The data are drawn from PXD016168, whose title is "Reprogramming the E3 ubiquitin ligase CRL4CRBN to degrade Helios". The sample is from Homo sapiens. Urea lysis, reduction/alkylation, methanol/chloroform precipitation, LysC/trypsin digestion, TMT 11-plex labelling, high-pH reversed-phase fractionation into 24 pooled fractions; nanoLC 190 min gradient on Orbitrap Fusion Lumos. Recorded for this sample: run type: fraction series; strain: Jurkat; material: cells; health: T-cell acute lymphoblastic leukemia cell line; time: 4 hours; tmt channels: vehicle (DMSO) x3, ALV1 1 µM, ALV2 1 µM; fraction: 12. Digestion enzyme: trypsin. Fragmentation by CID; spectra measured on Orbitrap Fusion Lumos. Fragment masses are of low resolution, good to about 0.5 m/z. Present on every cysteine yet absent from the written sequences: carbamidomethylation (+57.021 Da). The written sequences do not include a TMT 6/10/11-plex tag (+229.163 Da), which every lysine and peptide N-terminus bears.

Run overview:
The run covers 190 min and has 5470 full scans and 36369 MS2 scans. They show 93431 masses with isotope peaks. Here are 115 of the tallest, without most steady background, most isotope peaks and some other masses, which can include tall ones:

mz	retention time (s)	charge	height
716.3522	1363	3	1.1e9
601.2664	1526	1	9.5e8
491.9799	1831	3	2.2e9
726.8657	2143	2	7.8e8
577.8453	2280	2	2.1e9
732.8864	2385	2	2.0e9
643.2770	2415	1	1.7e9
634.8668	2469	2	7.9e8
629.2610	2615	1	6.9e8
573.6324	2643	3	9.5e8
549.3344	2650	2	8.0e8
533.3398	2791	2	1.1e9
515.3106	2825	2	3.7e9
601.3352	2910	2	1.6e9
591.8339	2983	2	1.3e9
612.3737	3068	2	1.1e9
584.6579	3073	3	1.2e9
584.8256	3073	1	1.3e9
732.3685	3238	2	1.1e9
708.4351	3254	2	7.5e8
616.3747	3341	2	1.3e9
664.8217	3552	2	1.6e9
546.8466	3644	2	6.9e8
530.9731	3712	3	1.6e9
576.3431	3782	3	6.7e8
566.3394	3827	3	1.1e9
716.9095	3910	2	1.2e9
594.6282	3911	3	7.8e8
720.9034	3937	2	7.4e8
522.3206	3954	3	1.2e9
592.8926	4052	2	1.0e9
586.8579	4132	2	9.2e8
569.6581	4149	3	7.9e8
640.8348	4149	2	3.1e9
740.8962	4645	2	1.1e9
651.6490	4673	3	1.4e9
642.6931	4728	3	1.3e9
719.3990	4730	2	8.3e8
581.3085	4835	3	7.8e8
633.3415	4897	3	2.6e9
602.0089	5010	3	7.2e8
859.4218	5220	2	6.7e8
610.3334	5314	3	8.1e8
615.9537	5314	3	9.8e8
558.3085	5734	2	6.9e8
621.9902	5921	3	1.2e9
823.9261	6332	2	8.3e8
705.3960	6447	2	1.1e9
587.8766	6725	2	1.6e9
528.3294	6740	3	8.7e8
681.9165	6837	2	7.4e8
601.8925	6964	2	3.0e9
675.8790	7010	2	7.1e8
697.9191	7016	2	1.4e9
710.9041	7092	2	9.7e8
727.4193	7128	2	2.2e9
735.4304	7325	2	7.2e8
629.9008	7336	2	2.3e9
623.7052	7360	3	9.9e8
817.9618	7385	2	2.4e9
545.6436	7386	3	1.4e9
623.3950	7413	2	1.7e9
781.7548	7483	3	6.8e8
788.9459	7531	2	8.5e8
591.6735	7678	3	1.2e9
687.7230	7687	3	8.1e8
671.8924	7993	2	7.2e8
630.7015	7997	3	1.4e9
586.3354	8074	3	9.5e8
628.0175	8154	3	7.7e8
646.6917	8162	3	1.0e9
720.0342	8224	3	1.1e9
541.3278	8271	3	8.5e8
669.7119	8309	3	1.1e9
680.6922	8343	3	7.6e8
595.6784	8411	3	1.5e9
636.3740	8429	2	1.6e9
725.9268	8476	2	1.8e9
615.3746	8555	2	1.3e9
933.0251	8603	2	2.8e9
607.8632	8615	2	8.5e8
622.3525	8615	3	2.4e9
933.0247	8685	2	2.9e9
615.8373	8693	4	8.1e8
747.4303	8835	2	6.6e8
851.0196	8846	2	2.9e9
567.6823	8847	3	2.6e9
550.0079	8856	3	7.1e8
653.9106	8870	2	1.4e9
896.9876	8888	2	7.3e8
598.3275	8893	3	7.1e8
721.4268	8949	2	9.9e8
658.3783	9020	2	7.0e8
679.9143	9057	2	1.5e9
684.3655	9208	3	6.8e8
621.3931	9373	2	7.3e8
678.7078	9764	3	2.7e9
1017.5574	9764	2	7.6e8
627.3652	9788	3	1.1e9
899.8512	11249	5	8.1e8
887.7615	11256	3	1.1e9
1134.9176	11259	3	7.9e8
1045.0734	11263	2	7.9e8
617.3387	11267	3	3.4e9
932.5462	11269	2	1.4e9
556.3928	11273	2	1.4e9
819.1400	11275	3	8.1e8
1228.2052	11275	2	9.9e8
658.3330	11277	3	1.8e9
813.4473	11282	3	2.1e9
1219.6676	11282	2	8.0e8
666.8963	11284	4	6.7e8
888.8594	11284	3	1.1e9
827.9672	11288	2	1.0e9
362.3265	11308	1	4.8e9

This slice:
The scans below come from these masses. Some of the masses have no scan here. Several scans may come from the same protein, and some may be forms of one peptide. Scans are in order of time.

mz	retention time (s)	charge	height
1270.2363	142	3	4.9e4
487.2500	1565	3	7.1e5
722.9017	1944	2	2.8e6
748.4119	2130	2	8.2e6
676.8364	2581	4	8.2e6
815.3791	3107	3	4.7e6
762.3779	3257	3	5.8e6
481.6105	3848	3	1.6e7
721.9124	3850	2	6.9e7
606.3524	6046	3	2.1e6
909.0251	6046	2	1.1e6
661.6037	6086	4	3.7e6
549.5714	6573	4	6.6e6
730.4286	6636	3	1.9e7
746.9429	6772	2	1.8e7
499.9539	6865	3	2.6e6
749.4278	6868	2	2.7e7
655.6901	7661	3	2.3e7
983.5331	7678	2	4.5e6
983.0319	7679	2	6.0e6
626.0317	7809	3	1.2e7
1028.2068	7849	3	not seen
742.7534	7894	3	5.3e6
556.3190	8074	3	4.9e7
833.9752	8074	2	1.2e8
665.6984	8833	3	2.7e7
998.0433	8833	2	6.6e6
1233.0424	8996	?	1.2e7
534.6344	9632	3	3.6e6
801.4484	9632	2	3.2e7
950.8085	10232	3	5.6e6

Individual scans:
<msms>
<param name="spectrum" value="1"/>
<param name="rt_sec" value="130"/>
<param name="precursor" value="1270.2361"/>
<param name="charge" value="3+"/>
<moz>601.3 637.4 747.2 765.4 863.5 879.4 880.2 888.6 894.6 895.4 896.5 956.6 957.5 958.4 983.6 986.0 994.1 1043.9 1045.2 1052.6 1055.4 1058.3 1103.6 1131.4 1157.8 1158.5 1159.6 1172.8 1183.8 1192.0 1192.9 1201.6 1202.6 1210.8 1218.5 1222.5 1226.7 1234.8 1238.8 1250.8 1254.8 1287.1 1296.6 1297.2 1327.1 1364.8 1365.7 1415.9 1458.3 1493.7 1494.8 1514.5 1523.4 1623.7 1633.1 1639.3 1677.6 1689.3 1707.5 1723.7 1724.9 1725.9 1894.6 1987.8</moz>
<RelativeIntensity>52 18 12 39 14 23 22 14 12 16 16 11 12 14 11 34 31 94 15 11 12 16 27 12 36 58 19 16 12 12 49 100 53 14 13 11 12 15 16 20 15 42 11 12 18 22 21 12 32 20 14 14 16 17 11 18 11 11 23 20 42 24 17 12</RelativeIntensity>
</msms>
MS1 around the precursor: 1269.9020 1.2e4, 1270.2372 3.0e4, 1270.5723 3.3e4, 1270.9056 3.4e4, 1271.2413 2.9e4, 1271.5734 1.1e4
Ion assignments: none made
Rank 1: no reliable match

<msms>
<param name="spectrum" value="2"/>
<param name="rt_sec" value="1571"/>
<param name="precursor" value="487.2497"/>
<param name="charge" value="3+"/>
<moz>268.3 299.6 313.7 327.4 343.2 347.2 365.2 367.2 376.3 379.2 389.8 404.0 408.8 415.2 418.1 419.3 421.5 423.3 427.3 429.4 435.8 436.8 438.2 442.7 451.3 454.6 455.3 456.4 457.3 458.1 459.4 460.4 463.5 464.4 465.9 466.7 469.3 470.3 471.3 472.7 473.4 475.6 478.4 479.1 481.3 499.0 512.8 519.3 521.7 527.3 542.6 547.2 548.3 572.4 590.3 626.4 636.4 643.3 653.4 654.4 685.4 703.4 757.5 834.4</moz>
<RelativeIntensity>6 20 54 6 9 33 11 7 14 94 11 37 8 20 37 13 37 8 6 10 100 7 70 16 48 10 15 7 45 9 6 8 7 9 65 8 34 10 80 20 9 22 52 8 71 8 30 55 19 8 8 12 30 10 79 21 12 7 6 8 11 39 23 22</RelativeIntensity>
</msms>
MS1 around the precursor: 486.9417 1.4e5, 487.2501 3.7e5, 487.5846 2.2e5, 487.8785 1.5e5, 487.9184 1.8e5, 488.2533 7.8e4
Ion assignments:
347.2 → y3 +GDR
519.3 → y5 +TA
590.3 → y6 +A
703.4 → y7 +I
834.4 → y8 +M
547.2 → y10^2 +CV
367.2 → b1 +H
527.3 → b2 +C
626.4 → b3 +V
313.7 → b3^2
757.5 → b4 +M
379.2 → b4^2
435.8 → b5^2 +I
471.3 → b6^2 +A
521.7 → b7^2 +T
643.3 → b10^2 +AGD
572.4 → y6-H2O
685.4 → y7-H2O
408.8 → y8-H2O^2
512.8 → b7-H2O^2
418.1 → y8^2 or y4
481.3 → precursor-H2O^3
Rank 1: HCVMIATAGDR
Est. probability: 0.99
From: Chaperone Ric-8A (RIC8A, Q9NPQ8)

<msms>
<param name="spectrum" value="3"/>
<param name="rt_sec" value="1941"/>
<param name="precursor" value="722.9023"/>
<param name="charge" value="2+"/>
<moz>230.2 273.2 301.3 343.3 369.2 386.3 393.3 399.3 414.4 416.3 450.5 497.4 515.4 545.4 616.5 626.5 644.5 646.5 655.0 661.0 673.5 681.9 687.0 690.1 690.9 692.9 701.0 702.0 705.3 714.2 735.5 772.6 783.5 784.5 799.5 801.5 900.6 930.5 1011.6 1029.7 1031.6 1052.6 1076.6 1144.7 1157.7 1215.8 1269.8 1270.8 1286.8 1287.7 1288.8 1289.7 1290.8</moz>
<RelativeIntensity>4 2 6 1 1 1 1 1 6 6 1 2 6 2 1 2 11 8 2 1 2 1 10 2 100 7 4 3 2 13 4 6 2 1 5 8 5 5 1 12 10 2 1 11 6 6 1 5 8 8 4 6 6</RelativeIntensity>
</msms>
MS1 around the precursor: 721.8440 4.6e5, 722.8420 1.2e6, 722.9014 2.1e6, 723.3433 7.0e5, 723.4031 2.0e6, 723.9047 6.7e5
Ion assignments:
416.3 → y3 +QLR
545.4 → y4 +E
673.5 → y5 +Q
801.5 → y6 +Q
930.5 → y7 +E
1031.6 → y8 +T
1144.7 → y9 +L
301.3 → b1 +A
414.4 → b2 +L
515.4 → b3 +T
644.5 → b4 +E
772.6 → b5 +Q
900.6 → b6 +Q
1029.7 → b7 +E
1157.7 → b8 +Q
1270.8 → b9 +L
783.5 → y6-H2O
497.4 → b3-H2O
626.5 → b4-H2O
1011.6 → b7-H2O
273.2 → a1
386.3 → a2
714.2 → precursor-H2O^2
Rank 1: ALTEQQEQLR
Est. probability: 0.99
From: RAS protein activator like-3 (RASAL3, Q86YV0)

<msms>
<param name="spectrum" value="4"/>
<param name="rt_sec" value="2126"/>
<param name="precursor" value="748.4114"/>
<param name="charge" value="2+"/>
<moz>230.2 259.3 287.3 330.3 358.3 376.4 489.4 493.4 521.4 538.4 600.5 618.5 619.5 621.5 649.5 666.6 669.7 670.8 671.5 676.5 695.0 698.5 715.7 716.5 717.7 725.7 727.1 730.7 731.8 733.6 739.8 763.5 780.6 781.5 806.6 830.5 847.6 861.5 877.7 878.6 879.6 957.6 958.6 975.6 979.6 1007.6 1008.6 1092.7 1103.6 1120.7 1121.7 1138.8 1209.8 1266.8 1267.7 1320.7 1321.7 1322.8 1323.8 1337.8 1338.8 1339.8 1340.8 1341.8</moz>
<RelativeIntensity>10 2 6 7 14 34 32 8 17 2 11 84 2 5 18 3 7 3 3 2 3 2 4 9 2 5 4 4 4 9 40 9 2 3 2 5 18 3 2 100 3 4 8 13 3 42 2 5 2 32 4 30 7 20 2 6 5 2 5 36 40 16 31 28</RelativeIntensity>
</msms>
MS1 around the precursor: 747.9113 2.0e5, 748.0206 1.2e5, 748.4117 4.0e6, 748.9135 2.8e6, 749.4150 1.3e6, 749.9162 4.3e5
Ion assignments:
376.4 → y1 +K
489.4 → y2 +I
618.5 → y3 +E
733.6 → y4 +N(+0.98)
847.6 → y5 +N
975.6 → y6 +Q
1138.8 → y7 +Y
1209.8 → y8 +A
287.3 → b1 +G
358.3 → b2 +A
521.4 → b3 +Y
649.5 → b4 +Q
763.5 → b5 +N
878.6 → b6 +N(+0.98)
1007.6 → b7 +E
1120.7 → b8 +I
600.5 → y3-H2O
715.7 → y4-H2O
716.5 → y4-NH3
830.5 → y5-NH3
957.6 → y6-H2O
958.6 → y6-NH3
861.5 → b6-NH3
1103.6 → b8-NH3
259.3 → a1
330.3 → a2
493.4 → a3
621.5 → a4
979.6 → a7
1092.7 → a8
739.8 → precursor-H2O^2
619.5 → y3 13C
879.6 → b6 13C
1008.6 → b7 13C
Rank 1: GAYQNN(+0.98)EIK
Est. probability: 0.99
From: Apolipoprotein B-100 (APOB, P04114)

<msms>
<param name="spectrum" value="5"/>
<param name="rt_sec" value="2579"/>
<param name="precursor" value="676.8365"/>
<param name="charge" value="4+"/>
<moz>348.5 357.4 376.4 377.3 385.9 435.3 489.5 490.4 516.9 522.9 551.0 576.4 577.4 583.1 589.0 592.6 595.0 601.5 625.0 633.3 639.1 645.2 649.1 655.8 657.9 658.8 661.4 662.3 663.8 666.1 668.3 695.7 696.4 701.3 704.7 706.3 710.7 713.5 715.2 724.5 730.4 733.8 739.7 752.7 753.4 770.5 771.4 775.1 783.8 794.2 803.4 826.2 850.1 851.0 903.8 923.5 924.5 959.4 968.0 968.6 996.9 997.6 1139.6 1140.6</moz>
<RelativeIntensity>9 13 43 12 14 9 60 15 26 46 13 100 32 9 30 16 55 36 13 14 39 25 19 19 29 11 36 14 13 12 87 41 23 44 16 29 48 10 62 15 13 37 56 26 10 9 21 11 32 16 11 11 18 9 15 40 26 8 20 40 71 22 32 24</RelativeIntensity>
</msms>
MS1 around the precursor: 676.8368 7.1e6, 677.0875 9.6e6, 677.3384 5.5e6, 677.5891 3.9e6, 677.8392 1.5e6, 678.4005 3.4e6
Ion assignments:
376.4 → y1 +K
489.5 → y2 +L
576.4 → y3 +S
713.5 → y4 +H
357.4 → y4^2
770.5 → y5 +G
385.9 → y5^2
551.0 → y8^2 +SNE
601.5 → y9^2 +T
657.9 → y10^2 +L
715.2 → y11^2 +N
783.8 → y12^2 +H
522.9 → y12^3
595.0 → y14^3 +SE
661.4 → b5
923.5 → b7 +FD
1139.6 → b9 +SE
639.1 → b10^2 +H
695.7 → b11^2 +N
752.7 → b12^2 +L
903.8 → b15^2 +TSN
968.0 → b16^2 +E
996.9 → b17^2 +G
710.7 → b18^3 +H
739.7 → b19^3 +S
633.3 → y15^3 or a5
377.3 → y1 13C
490.4 → y2 13C
577.4 → y3 13C
662.3 → b5 13C
924.5 → b7 13C
1140.6 → b9 13C
Rank 1: AGSSEFDSEHNLTSNEGHSLK
Est. probability: 0.99
From: RAS protein activator like-3 (RASAL3, Q86YV0)

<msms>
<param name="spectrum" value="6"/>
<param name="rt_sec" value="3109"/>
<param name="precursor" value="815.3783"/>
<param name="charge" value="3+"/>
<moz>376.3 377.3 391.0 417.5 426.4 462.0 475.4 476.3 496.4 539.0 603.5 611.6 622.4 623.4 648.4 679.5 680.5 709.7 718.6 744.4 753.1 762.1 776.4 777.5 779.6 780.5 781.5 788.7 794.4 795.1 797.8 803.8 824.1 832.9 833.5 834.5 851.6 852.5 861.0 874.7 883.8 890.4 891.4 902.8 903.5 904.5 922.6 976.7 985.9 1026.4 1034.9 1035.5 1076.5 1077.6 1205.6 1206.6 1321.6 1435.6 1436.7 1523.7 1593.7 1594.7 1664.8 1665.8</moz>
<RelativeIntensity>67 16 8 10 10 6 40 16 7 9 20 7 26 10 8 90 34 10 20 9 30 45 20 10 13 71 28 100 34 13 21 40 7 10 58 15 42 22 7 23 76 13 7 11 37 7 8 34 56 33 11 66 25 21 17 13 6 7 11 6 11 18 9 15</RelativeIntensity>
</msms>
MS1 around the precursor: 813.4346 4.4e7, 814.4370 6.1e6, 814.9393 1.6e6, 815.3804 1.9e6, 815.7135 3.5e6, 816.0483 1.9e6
Ion assignments:
376.3 → y1 +K
475.4 → y2 +V
622.4 → y3 +M(+15.99)
679.5 → y4 +G
780.5 → y5 +T
391.0 → y5^2
851.6 → y6 +A
426.4 → y6^2
922.6 → y7 +A
462.0 → y7^2
648.4 → b4
776.4 → b5 +Q
833.5 → b6 +G
890.4 → b7 +G
1076.5 → b8 +W
539.0 → b8^2
1205.6 → b9 +E
603.5 → b9^2
1435.6 → b11 +DD
718.6 → b11^2
762.1 → b12^2 +S
1593.7 → b13 +A
1664.8 → b14 +A
832.9 → b14^2
883.8 → b15^2 +T
985.9 → b17^2 +GM(+15.99)
1034.9 → b18^2 +V
496.4 → y8-H2O^2
1594.7 → y13-NH3
753.1 → b12-H2O^2
788.7 → b13-H2O^2
824.1 → b14-H2O^2
976.7 → b17-H2O^2
417.5 → b6^2 or y6-H2O^2
377.3 → y1 13C
476.3 → y2 13C
623.4 → y3 13C
680.5 → y4 13C
777.5 → b5 13C
781.5 → y5 13C
852.5 → y6 13C
891.4 → b7 13C
1077.6 → b8 13C
1206.6 → b9 13C
Rank 1: GSNCQGGWEDDSAATGM(+15.99)VK
Est. probability: 0.99
From: Trinucleotide repeat-containing gene 6A protein (TNRC6A, Q8NDV7)

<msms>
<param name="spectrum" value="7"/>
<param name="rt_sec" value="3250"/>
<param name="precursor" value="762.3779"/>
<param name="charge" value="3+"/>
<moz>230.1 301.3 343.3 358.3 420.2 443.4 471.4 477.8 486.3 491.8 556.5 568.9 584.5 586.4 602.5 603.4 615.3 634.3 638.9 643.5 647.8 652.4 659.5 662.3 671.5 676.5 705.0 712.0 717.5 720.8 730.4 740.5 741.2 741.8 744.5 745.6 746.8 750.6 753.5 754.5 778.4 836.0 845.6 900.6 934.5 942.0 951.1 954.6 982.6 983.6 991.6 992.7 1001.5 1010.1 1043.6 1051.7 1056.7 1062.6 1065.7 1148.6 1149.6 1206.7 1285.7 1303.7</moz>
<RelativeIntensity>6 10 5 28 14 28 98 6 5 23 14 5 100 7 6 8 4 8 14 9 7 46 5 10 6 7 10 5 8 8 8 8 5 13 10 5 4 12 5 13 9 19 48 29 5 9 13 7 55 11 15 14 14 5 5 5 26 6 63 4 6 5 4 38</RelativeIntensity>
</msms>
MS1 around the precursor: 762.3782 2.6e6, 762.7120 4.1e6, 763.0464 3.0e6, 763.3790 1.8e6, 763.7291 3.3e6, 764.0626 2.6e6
Ion assignments:
486.3 → y4
615.3 → y5 +E
778.4 → y6 +Y
934.5 → y8 +GV
991.6 → y9 +G
1062.6 → y10 +A
1149.6 → y11 +S
1206.7 → y12 +G
1303.7 → y13 +P
652.4 → y13^2
720.8 → y14^2 +H
343.3 → b1 +L
586.4 → b4 +VSG
717.5 → b5 +M
845.6 → b6 +Q
982.6 → b7 +H
491.8 → b7^2
568.9 → b9^2 +PG
676.5 → b12^2 +SAG
705.0 → b13^2 +G
754.5 → b14^2 +V
836.0 → b15^2 +Y
900.6 → b16^2 +E
951.1 → b17^2 +T
1001.5 → b18^2 +T
1065.7 → b19^2 +Q
1285.7 → y13-H2O
643.5 → y13-H2O^2
712.0 → y14-H2O^2
603.4 → b10-H2O^2
638.9 → b11-H2O^2
942.0 → b17-H2O^2
1056.7 → b19-H2O^2
954.6 → a7
1051.7 → a8
983.6 → b7 13C
Rank 1: LVSGMQHPGSAGGVYETTQH
Est. probability: 0.99
From: Protein ERGIC-53 (LMAN1, P49257)

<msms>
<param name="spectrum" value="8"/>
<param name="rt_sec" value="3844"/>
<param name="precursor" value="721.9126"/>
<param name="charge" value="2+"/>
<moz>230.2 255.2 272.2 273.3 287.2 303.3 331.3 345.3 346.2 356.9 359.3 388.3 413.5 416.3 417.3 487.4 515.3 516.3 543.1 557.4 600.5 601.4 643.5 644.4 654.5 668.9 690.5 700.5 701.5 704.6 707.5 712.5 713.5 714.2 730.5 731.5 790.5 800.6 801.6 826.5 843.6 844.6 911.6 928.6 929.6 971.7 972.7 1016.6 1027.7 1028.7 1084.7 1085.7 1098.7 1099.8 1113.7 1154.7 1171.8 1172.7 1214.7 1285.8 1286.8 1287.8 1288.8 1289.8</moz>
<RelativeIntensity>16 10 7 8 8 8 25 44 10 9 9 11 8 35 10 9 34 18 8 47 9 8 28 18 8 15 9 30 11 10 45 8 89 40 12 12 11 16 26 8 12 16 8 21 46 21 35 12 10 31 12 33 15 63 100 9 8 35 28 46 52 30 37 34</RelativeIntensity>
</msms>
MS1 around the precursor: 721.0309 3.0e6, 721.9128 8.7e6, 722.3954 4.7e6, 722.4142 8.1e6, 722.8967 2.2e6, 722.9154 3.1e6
Ion assignments:
272.2 → y2 +PR
359.3 → y3 +S
600.5 → y5 +QL
713.5 → y6 +L
800.6 → y7 +S
928.6 → y8 +Q
1027.7 → y9 +V
1098.7 → y10 +A
345.3 → b1 +D
416.3 → b2 +A
515.3 → b3 +V
643.5 → b4 +Q
730.5 → b5 +S
843.6 → b6 +L
971.7 → b7 +Q
1084.7 → b8 +L
1171.8 → b9 +S
255.2 → y2-NH3
911.6 → y8-NH3
712.5 → b5-H2O
826.5 → b6-NH3
1154.7 → b9-NH3
388.3 → a2
487.4 → a3
417.3 → b2 13C
Rank 1: DAVQSLQLSPR
Est. probability: 0.99
From: RAS protein activator like-3 (RASAL3, Q86YV0)

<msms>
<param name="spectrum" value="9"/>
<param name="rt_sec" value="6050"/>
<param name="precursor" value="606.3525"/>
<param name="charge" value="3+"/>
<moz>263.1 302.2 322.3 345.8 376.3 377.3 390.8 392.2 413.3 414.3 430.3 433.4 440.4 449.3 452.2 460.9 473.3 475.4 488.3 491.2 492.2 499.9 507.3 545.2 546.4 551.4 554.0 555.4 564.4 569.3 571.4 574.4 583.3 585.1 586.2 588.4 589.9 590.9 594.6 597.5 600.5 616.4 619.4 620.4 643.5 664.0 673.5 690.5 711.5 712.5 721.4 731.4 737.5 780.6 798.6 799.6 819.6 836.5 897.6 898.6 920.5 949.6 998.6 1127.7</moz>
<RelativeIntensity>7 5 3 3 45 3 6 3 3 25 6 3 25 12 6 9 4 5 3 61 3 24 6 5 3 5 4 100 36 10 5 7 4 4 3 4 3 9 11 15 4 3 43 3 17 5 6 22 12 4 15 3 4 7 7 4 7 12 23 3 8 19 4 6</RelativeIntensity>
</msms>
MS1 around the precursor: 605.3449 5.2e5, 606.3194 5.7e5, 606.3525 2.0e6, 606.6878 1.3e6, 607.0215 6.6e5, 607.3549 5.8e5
Ion assignments:
376.3 → y1 +K
619.4 → y3 +QD
690.5 → y4 +A
345.8 → y4^2
819.6 → y5 +E
920.5 → y6 +T
460.9 → y6^2
554.0 → y8^2 +SV
430.3 → b2 +IS
711.5 → b5 +PAL
798.6 → b6 +S
897.6 → b7 +V
449.3 → b7^2
998.6 → b8 +T
499.9 → b8^2
1127.7 → b9 +E
564.4 → b9^2
664.0 → b11^2 +AQ
721.4 → b12^2 +D
473.3 → y2-H2O
673.5 → y4-NH3
780.6 → b6-H2O
440.4 → b7-H2O^2
555.4 → b9-H2O^2
590.9 → b10-H2O^2
491.2 → y2 or b8-H2O^2
377.3 → y1 13C
620.4 → y3 13C
799.6 → b6 13C
898.6 → b7 13C
Rank 1: ISPALSVTEAQDK
Est. probability: 0.99
From: Sorting nexin-19 (SNX19, Q92543)

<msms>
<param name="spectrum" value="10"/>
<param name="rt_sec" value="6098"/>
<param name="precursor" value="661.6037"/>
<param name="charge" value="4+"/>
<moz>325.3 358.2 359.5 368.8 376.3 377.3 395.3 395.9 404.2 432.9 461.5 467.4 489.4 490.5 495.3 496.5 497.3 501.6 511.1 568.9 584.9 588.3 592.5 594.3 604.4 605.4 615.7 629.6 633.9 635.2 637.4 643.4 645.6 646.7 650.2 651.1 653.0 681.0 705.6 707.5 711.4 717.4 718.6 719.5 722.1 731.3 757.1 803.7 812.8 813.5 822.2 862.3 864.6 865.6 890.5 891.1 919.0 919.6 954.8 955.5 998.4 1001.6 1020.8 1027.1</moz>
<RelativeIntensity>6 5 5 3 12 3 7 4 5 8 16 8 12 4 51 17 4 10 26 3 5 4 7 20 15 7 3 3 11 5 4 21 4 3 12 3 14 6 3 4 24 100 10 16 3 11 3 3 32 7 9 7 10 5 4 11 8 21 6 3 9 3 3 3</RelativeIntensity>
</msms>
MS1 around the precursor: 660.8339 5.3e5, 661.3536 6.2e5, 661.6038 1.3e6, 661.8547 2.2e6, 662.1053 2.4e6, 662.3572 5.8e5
Ion assignments:
376.3 → y1 +K
489.4 → y2 +I
604.4 → y3 +D
717.4 → y4 +I
864.6 → y5 +F
1001.6 → y6 +H
501.6 → y6^2
731.3 → y10^2
812.8 → y11^2 +Y
998.4 → y16^2
358.2 → b1 +Q
495.3 → b2 +H
325.3 → b4^2 +PG
461.5 → b8^2
511.1 → b9^2 +V
707.5 → b12^2 +YET
822.2 → b14^2 +TQ
643.4 → b16^3 +HF
467.4 → a2
594.3 → y13^3 or b15^3
719.5 → b5-NH3 or b18^3
377.3 → y1 13C
490.5 → y2 13C
496.5 → b2 13C
605.4 → y3 13C
865.6 → y5 13C
Rank 1: QHPGSAGGVYETTQHFIDIK
Est. probability: 0.99
From: Protein ERGIC-53 (LMAN1, P49257)

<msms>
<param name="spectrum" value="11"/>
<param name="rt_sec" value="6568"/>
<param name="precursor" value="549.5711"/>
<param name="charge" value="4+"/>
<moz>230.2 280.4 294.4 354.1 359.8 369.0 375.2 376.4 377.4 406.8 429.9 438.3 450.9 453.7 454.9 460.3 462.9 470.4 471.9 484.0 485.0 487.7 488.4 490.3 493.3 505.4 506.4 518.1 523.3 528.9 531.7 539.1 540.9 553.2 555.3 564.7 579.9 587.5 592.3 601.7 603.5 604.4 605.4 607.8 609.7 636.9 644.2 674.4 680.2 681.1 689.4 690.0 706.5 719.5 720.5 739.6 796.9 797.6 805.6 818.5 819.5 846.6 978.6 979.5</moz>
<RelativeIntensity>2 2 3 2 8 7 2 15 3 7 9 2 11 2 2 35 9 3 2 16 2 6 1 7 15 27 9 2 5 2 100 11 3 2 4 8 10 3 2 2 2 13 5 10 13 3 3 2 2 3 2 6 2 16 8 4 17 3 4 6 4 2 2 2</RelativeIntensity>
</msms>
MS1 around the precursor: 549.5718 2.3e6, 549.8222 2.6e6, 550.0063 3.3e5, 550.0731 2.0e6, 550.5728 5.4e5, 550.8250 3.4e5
Ion assignments:
376.4 → y1 +K
505.4 → y2 +E
604.4 → y3 +V
719.5 → y4 +D
818.5 → y5 +V
978.6 → y6 +C
609.7 → b6^2
689.4 → b7^2 +C
460.3 → b7^3
493.3 → b8^3 +V
531.7 → b9^3 +D
607.8 → b11^3 +VE
377.4 → y1 13C
506.4 → y2 13C
605.4 → y3 13C
720.5 → y4 13C
819.5 → y5 13C
Rank 1: KPPWHLCVDVEK
Est. probability: 0.99
From: DNA helicase B (HELB, Q8NG08)

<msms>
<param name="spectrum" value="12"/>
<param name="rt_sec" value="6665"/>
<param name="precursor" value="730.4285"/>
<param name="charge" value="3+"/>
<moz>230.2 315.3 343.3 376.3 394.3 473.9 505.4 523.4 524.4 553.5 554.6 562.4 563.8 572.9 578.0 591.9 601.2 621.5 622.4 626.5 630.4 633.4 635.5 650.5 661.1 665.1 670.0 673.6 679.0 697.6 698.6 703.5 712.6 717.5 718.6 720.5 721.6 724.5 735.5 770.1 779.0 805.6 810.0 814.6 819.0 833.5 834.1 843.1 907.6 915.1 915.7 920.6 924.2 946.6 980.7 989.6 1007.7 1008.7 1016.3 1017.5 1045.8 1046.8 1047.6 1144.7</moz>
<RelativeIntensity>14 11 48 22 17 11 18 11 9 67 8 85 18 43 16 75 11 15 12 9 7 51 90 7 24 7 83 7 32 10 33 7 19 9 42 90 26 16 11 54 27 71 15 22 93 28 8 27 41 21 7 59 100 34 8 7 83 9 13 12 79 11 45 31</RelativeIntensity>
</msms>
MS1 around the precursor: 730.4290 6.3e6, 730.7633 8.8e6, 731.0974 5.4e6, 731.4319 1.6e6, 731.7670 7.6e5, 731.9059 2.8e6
Ion assignments:
376.3 → y1 +K
505.4 → y2 +E
562.4 → y3 +G
633.4 → y4 +A
720.5 → y5 +S
833.5 → y6 +L
920.6 → y7 +S
1007.7 → y8 +S
1144.7 → y9 +H
572.9 → y9^2
819.0 → y14^2
924.2 → y16^2 +PL
343.3 → b1 +L
553.5 → b3 +PL
650.5 → b4 +P
946.6 → b7 +PAQ
473.9 → b7^2
1045.8 → b8 +V
523.4 → b8^2
591.9 → b9^2 +H
635.5 → b10^2 +S
679.0 → b11^2 +S
735.5 → b12^2 +L
779.0 → b13^2 +S
814.6 → b14^2 +A
843.1 → b15^2 +G
907.6 → b16^2 +E
703.5 → y5-NH3
989.6 → y8-H2O
810.0 → y14-H2O^2
915.1 → y16-H2O^2
626.5 → b10-H2O^2
670.0 → b11-H2O^2
805.6 → b14-H2O^2
834.1 → b15-H2O^2
315.3 → a1
724.5 → precursor-H2O^3
554.6 → b3 13C
721.6 → y5 13C
1008.7 → y8 13C
1046.8 → b8 13C
Rank 1: LPLPPAQVHSSLSAGEK
Est. probability: 0.99
From: RAS protein activator like-3 (RASAL3, Q86YV0)

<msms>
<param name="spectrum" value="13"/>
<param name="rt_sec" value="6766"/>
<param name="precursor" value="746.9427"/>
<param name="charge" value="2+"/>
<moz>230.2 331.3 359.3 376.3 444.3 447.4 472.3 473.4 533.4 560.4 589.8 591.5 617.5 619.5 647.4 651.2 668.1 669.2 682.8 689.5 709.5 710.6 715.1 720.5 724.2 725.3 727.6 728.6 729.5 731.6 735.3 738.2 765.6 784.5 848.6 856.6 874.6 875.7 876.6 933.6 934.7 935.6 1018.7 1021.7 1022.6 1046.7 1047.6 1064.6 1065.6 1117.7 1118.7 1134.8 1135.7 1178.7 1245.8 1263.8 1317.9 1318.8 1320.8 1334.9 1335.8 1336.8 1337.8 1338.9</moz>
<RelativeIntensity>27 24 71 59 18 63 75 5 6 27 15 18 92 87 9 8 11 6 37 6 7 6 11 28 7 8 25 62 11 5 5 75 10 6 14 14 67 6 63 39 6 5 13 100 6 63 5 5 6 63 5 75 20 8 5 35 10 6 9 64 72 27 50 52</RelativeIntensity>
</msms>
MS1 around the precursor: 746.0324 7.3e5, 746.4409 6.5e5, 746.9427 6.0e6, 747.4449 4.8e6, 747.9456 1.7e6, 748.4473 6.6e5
Ion assignments:
376.3 → y1 +K
447.4 → y2 +A
560.4 → y3 +L
617.5 → y4 +G
874.6 → y6 +EQ
1021.7 → y7 +F
1134.8 → y8 +L
359.3 → b1 +E
472.3 → b2 +L
619.5 → b3 +F
876.6 → b5 +EQ
933.6 → b6 +G
1046.7 → b7 +L
1117.7 → b8 +A
727.6 → y5-H2O
856.6 → y6-H2O
331.3 → a1
444.3 → a2
591.5 → a3
720.5 → a4
848.6 → a5
1018.7 → a7
738.2 → precursor-H2O^2
473.4 → b2 13C
875.7 → y6 13C
934.7 → b6 13C
1022.6 → y7 13C
1047.6 → b7 13C
1118.7 → b8 13C
1135.7 → y8 13C
Rank 1: ELFEQGLAK
Est. probability: 0.99
From: Deubiquitinase MYSM1 (MYSM1, Q5VVJ2)

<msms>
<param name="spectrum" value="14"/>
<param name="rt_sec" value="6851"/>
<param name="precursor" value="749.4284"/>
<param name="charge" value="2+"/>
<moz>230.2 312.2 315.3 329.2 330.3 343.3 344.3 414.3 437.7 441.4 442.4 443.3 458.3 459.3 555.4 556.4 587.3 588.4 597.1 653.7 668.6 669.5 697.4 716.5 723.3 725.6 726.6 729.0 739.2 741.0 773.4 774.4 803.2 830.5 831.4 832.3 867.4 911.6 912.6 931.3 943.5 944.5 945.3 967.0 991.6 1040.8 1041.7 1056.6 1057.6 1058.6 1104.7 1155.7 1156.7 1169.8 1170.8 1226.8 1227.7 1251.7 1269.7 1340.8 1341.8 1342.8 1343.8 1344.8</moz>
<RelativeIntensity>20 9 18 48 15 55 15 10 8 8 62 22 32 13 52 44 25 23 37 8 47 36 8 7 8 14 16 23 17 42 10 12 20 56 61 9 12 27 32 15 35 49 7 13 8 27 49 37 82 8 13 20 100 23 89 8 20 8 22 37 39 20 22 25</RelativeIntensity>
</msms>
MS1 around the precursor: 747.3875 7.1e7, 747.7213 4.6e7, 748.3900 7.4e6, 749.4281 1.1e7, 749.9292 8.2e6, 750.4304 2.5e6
Ion assignments:
329.2 → y3 +GPR
458.3 → y4 +E
587.3 → y5 +E
716.5 → y6 +E
773.4 → y7 +G
830.5 → y8 +G
943.5 → y9 +L
1056.6 → y10 +L
1155.7 → y11 +V
343.3 → b1 +L
442.4 → b2 +V
555.4 → b3 +L
668.6 → b4 +L
725.6 → b5 +G
911.6 → b7 +GE
1040.8 → b8 +E
1169.8 → b9 +E
1226.8 → b10 +G
312.2 → y3-NH3
441.4 → y4-NH3
315.3 → a1
414.3 → a2
443.3 → b2 13C
459.3 → y4 13C
Rank 1: LVLLGGEEEGPR
Est. probability: 0.99
From: RAS protein activator like-3 (RASAL3, Q86YV0)

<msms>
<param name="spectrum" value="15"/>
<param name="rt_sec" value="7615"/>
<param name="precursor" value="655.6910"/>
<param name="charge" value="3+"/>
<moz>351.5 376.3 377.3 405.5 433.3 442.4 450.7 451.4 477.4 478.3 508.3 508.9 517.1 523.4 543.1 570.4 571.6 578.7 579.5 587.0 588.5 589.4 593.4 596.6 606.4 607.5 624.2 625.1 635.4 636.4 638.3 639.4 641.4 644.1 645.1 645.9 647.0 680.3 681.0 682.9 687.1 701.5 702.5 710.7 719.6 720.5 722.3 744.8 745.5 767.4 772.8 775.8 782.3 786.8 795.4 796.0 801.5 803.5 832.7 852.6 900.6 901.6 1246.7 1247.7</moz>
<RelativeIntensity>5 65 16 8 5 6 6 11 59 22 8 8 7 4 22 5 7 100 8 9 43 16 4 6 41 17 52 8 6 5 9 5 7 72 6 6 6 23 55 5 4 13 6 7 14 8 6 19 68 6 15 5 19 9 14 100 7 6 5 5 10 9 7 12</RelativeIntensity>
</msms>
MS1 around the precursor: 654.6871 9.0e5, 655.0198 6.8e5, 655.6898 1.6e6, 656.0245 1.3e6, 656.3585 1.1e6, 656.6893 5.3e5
Ion assignments:
376.3 → y1 +K
477.4 → y2 +T
606.4 → y3 +E
719.6 → y4 +L
442.4 → b2 +IV
570.4 → b3 +Q
641.4 → b4 +A
801.5 → b5 +C
900.6 → b6 +V
508.3 → b7^2 +D
588.5 → b8^2 +C
1246.7 → b9 +A
624.2 → b9^2
680.3 → b10^2 +L
744.8 → b11^2 +E
795.4 → b12^2 +T
701.5 → y4-H2O
377.3 → y1 13C
478.3 → y2 13C
607.5 → y3 13C
720.5 → y4 13C
Rank 1: IVQACVDCALETK
Est. probability: 0.99
From: Sex comb on midleg-like protein 2 (SCML2, Q9UQR0)

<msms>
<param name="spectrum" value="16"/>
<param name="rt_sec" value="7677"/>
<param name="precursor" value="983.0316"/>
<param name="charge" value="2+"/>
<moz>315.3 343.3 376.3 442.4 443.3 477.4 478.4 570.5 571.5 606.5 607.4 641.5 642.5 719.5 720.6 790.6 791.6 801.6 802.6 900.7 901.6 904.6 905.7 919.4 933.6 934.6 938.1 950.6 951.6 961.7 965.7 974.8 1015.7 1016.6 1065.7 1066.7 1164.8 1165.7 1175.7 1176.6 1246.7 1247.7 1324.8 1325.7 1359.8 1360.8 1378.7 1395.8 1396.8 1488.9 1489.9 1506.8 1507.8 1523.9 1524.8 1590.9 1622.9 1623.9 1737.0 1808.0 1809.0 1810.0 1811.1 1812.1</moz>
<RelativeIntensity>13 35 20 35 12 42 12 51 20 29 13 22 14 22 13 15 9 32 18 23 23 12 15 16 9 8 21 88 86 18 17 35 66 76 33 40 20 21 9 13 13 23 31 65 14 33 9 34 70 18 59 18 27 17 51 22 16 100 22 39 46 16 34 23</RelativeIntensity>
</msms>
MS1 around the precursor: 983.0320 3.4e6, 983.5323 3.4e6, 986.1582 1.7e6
Same neutral mass as scan 15, at another charge. Recurring here: that scan's b4, b5, b6, b9, y1, y2, y3 and y4.
Ion assignments:
376.3 → y1 +K
477.4 → y2 +T
606.5 → y3 +E
719.5 → y4 +L
790.6 → y5 +A
950.6 → y6 +C
1065.7 → y7 +D
1164.8 → y8 +V
1324.8 → y9 +C
1395.8 → y10 +A
1523.9 → y11 +Q
1622.9 → y12 +V
343.3 → b1 +I
442.4 → b2 +V
570.5 → b3 +Q
641.5 → b4 +A
801.6 → b5 +C
900.7 → b6 +V
1015.7 → b7 +D
1175.7 → b8 +C
1246.7 → b9 +A
1359.8 → b10 +L
1488.9 → b11 +E
933.6 → y6-NH3
1378.7 → y10-NH3
1506.8 → y11-NH3
315.3 → a1
443.3 → b2 13C
478.4 → y2 13C
571.5 → b3 13C
607.4 → y3 13C
720.6 → y4 13C
791.6 → y5 13C
802.6 → b5 13C
Rank 1: IVQACVDCALETK
Est. probability: 0.99
From: Sex comb on midleg-like protein 2 (SCML2, Q9UQR0)

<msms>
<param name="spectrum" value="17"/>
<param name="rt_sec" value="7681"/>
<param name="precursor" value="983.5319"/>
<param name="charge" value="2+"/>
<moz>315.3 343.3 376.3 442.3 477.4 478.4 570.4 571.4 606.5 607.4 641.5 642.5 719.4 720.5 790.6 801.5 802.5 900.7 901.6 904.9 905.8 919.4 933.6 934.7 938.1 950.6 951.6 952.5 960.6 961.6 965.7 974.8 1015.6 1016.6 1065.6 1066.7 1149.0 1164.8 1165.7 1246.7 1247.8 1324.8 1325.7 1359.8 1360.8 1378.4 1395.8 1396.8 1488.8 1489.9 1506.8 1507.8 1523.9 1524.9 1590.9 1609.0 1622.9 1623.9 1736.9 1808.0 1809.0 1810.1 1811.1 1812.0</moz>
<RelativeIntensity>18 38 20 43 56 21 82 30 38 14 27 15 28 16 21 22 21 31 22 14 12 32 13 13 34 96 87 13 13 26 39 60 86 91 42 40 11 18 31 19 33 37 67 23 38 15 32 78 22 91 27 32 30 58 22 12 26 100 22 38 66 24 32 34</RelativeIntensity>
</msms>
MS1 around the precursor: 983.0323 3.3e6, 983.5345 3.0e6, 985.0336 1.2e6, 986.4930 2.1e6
Ion assignments:
376.3 → y1 +K
477.4 → y2 +T
606.5 → y3 +E
719.4 → y4 +L
790.6 → y5 +A
950.6 → y6 +C
1065.6 → y7 +D
1164.8 → y8 +V
1324.8 → y9 +C
1395.8 → y10 +A
1523.9 → y11 +Q
1622.9 → y12 +V
343.3 → b1 +I
442.3 → b2 +V
570.4 → b3 +Q
641.5 → b4 +A
801.5 → b5 +C
900.7 → b6 +V
1015.6 → b7 +D
1246.7 → b9 +CA
1359.8 → b10 +L
1488.8 → b11 +E
933.6 → y6-NH3
1506.8 → y11-NH3
315.3 → a1
478.4 → y2 13C
571.4 → b3 13C
607.4 → y3 13C
720.5 → y4 13C
901.6 → b6 13C
Rank 1: IVQACVDCALETK with an M+1 precursor
Est. probability: 0.99
From: Sex comb on midleg-like protein 2 (SCML2, Q9UQR0)

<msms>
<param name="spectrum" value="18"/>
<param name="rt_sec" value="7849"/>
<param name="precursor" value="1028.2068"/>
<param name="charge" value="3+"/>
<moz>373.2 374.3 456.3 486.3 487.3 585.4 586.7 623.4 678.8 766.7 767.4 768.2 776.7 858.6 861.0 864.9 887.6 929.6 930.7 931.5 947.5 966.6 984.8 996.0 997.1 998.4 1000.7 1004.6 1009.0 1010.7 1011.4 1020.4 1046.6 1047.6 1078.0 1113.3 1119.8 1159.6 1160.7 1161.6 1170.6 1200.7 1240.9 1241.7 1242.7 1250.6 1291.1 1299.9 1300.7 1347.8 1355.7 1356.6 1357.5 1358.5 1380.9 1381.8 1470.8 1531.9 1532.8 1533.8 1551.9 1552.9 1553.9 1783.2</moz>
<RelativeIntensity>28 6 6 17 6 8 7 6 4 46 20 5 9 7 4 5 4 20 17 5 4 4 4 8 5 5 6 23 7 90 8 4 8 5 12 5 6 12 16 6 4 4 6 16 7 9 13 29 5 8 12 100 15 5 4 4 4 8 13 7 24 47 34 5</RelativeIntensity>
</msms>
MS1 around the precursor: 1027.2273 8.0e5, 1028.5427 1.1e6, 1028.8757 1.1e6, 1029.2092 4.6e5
Ion assignments:
373.2 → y3 +PTR
486.3 → y4 +I
585.4 → y5 +V
1531.9 → y16
766.7 → y16^2
1000.7 → y22^2
1078.0 → y24^2 +PG
456.3 → b2 +LI
929.6 → b7
1170.6 → b10 +PGS
1241.7 → b11 +A
1551.9 → b15
776.7 → b15^2
767.4 → b15-H2O^2
1355.7 → b13 or b28^2
374.3 → y3 13C
487.3 → y4 13C
1242.7 → b11 13C
Rank 1: LISPAM(+15.99)APGSAGGPVPGGNSSSSSSVVIPTR
Est. probability: 0.90
From: TBC1 domain family member 5 (TBC1D5, Q92609)

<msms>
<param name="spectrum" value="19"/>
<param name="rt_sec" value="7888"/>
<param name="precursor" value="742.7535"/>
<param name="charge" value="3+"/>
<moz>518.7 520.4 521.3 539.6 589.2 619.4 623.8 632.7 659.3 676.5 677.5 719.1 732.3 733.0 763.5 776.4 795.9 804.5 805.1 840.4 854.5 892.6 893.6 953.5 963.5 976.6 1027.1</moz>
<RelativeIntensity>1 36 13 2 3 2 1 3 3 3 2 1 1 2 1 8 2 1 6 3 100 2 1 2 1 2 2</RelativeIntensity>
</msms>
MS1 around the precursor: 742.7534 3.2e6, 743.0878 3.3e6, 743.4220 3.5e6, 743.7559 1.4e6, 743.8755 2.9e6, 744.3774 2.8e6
Ion assignments:
520.4 → y4
619.4 → y5 +V
676.5 → y6 +G
539.6 → b9^2
589.2 → b10^2 +V
632.7 → b11^2 +S
521.3 → y4 13C
677.5 → y6 13C
Rank 1: HIVIISGAGVSAESGVPTFR
Est. probability: 0.90
From: NAD-dependent protein deacylase sirtuin-5, mitochondrial (SIRT5, Q9NXA8)

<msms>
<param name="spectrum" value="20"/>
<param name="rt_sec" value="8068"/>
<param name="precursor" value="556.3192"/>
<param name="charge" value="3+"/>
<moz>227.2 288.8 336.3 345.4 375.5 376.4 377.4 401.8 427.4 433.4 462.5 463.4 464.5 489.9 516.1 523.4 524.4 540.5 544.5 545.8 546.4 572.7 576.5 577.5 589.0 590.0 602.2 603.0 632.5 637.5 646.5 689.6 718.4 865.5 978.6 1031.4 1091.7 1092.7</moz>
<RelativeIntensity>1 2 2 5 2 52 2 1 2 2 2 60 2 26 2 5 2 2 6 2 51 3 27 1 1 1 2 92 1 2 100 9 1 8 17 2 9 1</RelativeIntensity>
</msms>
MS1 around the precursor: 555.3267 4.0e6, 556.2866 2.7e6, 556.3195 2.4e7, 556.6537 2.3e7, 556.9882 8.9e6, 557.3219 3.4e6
Ion assignments:
376.4 → y1 +K
463.4 → y2 +S
576.5 → y3 +I
689.6 → y4 +L
345.4 → y4^2
865.5 → b6
978.6 → b7 +I
489.9 → b7^2
1091.7 → b8 +L
546.4 → b8^2
603.0 → b9^2 +I
646.5 → b10^2 +S
377.4 → y1 13C
464.5 → y2 13C
577.5 → y3 13C
1092.7 → b8 13C
Rank 1: GNSDDFILISK
Est. probability: 0.99
From: TBC1 domain family member 5 (TBC1D5, Q92609)

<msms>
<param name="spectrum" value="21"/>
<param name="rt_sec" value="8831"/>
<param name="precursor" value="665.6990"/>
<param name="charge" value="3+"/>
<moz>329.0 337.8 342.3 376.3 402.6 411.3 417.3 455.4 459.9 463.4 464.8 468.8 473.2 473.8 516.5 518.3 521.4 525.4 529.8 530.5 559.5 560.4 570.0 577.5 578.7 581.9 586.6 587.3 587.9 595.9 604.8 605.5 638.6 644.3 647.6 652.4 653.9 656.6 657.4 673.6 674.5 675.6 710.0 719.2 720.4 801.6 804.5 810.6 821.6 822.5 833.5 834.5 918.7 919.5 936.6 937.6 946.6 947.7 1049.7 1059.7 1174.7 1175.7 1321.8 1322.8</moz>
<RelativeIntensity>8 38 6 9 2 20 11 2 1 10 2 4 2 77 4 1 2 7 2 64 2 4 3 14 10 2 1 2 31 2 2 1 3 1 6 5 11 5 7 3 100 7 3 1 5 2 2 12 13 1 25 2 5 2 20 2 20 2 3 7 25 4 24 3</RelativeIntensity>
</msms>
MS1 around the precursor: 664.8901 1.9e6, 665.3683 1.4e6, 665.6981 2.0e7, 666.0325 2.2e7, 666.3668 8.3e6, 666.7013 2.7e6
Ion assignments:
376.3 → y1 +K
463.4 → y2 +S
577.5 → y3 +N
674.5 → y4 +P
337.8 → y4^2
821.6 → y5 +F
411.3 → y5^2
936.6 → y6 +D
468.8 → y6^2
1049.7 → y7 +L
525.4 → y7^2
638.6 → y9^2 +LL
518.3 → b3 +NSS
720.4 → b5 +SD
833.5 → b6 +L
417.3 → b6^2
946.6 → b7 +L
473.8 → b7^2
1059.7 → b8 +L
530.5 → b8^2
1174.7 → b9 +D
587.9 → b9^2
1321.8 → b10 +F
710.0 → b11^2 +P
810.6 → b13^2 +NS
560.4 → y3-NH3
657.4 → y4-NH3
516.5 → y7-H2O^2
464.8 → b7-H2O^2
521.4 → b8-H2O^2
652.4 → b10-H2O^2
675.6 → y4 13C
822.5 → y5 13C
834.5 → b6 13C
937.6 → y6 13C
947.7 → b7 13C
1175.7 → b9 13C
1322.8 → b10 13C
Rank 1: NSSSDLLLDFPNSK
Est. probability: 0.99
From: Deubiquitinase MYSM1 (MYSM1, Q5VVJ2)

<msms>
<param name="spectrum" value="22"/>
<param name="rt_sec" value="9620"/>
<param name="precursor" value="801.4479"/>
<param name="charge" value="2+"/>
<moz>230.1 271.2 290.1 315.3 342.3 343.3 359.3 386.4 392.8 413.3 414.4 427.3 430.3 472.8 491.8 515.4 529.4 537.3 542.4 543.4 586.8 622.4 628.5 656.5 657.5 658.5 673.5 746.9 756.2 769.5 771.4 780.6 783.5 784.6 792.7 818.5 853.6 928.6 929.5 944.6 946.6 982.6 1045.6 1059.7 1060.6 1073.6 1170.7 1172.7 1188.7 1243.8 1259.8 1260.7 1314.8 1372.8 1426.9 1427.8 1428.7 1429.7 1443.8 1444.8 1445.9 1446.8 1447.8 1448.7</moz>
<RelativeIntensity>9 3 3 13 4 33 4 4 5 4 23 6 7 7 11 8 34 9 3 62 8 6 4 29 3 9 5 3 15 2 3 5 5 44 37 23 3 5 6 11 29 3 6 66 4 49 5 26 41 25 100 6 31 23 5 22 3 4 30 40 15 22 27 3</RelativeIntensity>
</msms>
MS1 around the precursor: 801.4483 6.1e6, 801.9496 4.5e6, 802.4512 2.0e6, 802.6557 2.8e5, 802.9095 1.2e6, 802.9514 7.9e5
Ion assignments:
359.3 → y3 +ALR
430.3 → y4 +A
529.4 → y5 +V
658.5 → y6 +E
818.5 → y7 +C
946.6 → y8 +Q
1059.7 → y9 +L
1188.7 → y10 +E
1259.8 → y11 +A
343.3 → b1 +L
414.4 → b2 +A
543.4 → b3 +E
656.5 → b4 +L
784.6 → b5 +Q
944.6 → b6 +C
1073.6 → b7 +E
1172.7 → b8 +V
1243.8 → b9 +A
1314.8 → b10 +A
1427.8 → b11 +L
271.2 → y2-NH3
342.3 → y3-NH3
413.3 → y4-NH3
928.6 → y8-H2O
929.5 → y8-NH3
1170.7 → y10-H2O
315.3 → a1
386.4 → a2
515.4 → a3
628.5 → a4
1045.6 → a7
792.7 → precursor-H2O^2
657.5 → b4 13C
1060.6 → y9 13C
1260.7 → y11 13C
1428.7 → b11 13C
Rank 1: LAELQCEVAALR
Est. probability: 0.99
From: RAS protein activator like-3 (RASAL3, Q86YV0)

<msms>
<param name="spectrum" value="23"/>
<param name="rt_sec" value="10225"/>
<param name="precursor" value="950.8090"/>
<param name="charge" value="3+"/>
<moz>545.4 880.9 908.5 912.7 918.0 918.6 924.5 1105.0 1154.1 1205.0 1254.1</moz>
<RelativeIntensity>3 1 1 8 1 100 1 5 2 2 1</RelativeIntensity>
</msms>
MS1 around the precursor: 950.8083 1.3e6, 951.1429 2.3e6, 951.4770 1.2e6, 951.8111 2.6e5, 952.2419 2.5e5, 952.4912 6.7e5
Ion assignments:
545.4 → y5
924.5 → b8
1105.0 → b20-H3PO4^2
918.6 → precursor-H3PO4^3
Rank 1: DGPPSALGSRESLATLS(+79.97)ELDLGAER
Est. probability: 0.20
Close rivals: DGPPSALGS(+79.97)RESLATLSELDLGAER [0.15]; DGPPSALGSRES(+79.97)LATLSELDLGAER [0.10]; anything else [0.55]
Positional isomers that this scan does not fully resolve.
From: RAS protein activator like-3 (RASAL3, Q86YV0), if the peptide is right

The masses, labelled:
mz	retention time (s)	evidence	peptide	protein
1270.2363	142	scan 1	unlabelled	-
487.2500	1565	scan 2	HCVMIATAGDR	RIC8A
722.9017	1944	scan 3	ALTEQQEQLR	RASAL3
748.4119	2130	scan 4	GAYQNN(+0.98)EIK	APOB
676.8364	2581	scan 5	AGSSEFDSEHNLTSNEGHSLK	RASAL3
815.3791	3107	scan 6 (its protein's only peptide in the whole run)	GSNCQGGWEDDSAATGM(+15.99)VK	TNRC6A (rests on one peptide)
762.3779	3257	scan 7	LVSGMQHPGSAGGVYETTQH	LMAN1
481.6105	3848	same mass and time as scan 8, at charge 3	DAVQSLQLSPR	RASAL3
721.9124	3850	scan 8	DAVQSLQLSPR	RASAL3
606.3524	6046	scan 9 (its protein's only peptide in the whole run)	ISPALSVTEAQDK	SNX19 (rests on one peptide)
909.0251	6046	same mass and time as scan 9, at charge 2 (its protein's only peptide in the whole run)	ISPALSVTEAQDK	SNX19 (rests on one peptide)
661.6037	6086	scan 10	QHPGSAGGVYETTQHFIDIK	LMAN1
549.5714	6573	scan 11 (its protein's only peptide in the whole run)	KPPWHLCVDVEK	HELB (rests on one peptide)
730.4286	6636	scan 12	LPLPPAQVHSSLSAGEK	RASAL3
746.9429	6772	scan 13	ELFEQGLAK	MYSM1
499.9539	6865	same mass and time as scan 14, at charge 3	LVLLGGEEEGPR	RASAL3
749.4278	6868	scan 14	LVLLGGEEEGPR	RASAL3
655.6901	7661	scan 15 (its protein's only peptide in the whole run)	IVQACVDCALETK	SCML2 (rests on one peptide)
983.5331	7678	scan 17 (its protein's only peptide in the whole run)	IVQACVDCALETK with an M+1 precursor	SCML2 (rests on one peptide)
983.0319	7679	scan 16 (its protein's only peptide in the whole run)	IVQACVDCALETK	SCML2 (rests on one peptide)
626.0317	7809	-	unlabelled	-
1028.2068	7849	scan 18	LISPAM(+15.99)APGSAGGPVPGGNSSSSSSVVIPTR	TBC1D5
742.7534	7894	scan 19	HIVIISGAGVSAESGVPTFR	SIRT5
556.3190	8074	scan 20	GNSDDFILISK	TBC1D5
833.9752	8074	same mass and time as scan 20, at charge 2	GNSDDFILISK	TBC1D5
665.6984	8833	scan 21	NSSSDLLLDFPNSK	MYSM1
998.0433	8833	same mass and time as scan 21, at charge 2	NSSSDLLLDFPNSK	MYSM1
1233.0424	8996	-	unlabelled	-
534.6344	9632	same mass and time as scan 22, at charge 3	LAELQCEVAALR	RASAL3
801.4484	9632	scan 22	LAELQCEVAALR	RASAL3
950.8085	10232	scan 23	DGPPSALGSRESLATLS(+79.97)ELDLGAER (only a guess)	RASAL3, if the peptide is right

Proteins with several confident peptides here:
- Scans 3, 5, 8, 12, 14 and 22: 6 peptides of RAS protein activator like-3 (RASAL3, Q86YV0). These scans cover residues 147-158, 750-766, 891-902, 921-930, 942-962 and 980-990 of its 1011 residues. Scan 23 may belong here too.
- Scans 7 and 10: 2 peptides of Protein ERGIC-53 (LMAN1, P49257). These scans cover residues 416-440 of its 510 residues.
- Scans 13 and 21: 2 peptides of Deubiquitinase MYSM1 (MYSM1, Q5VVJ2). These scans cover residues 127-135 and 240-253 of its 828 residues.
- Scans 18 and 20: 2 peptides of TBC1 domain family member 5 (TBC1D5, Q92609). These scans cover residues 468-498 and 710-720 of its 795 residues.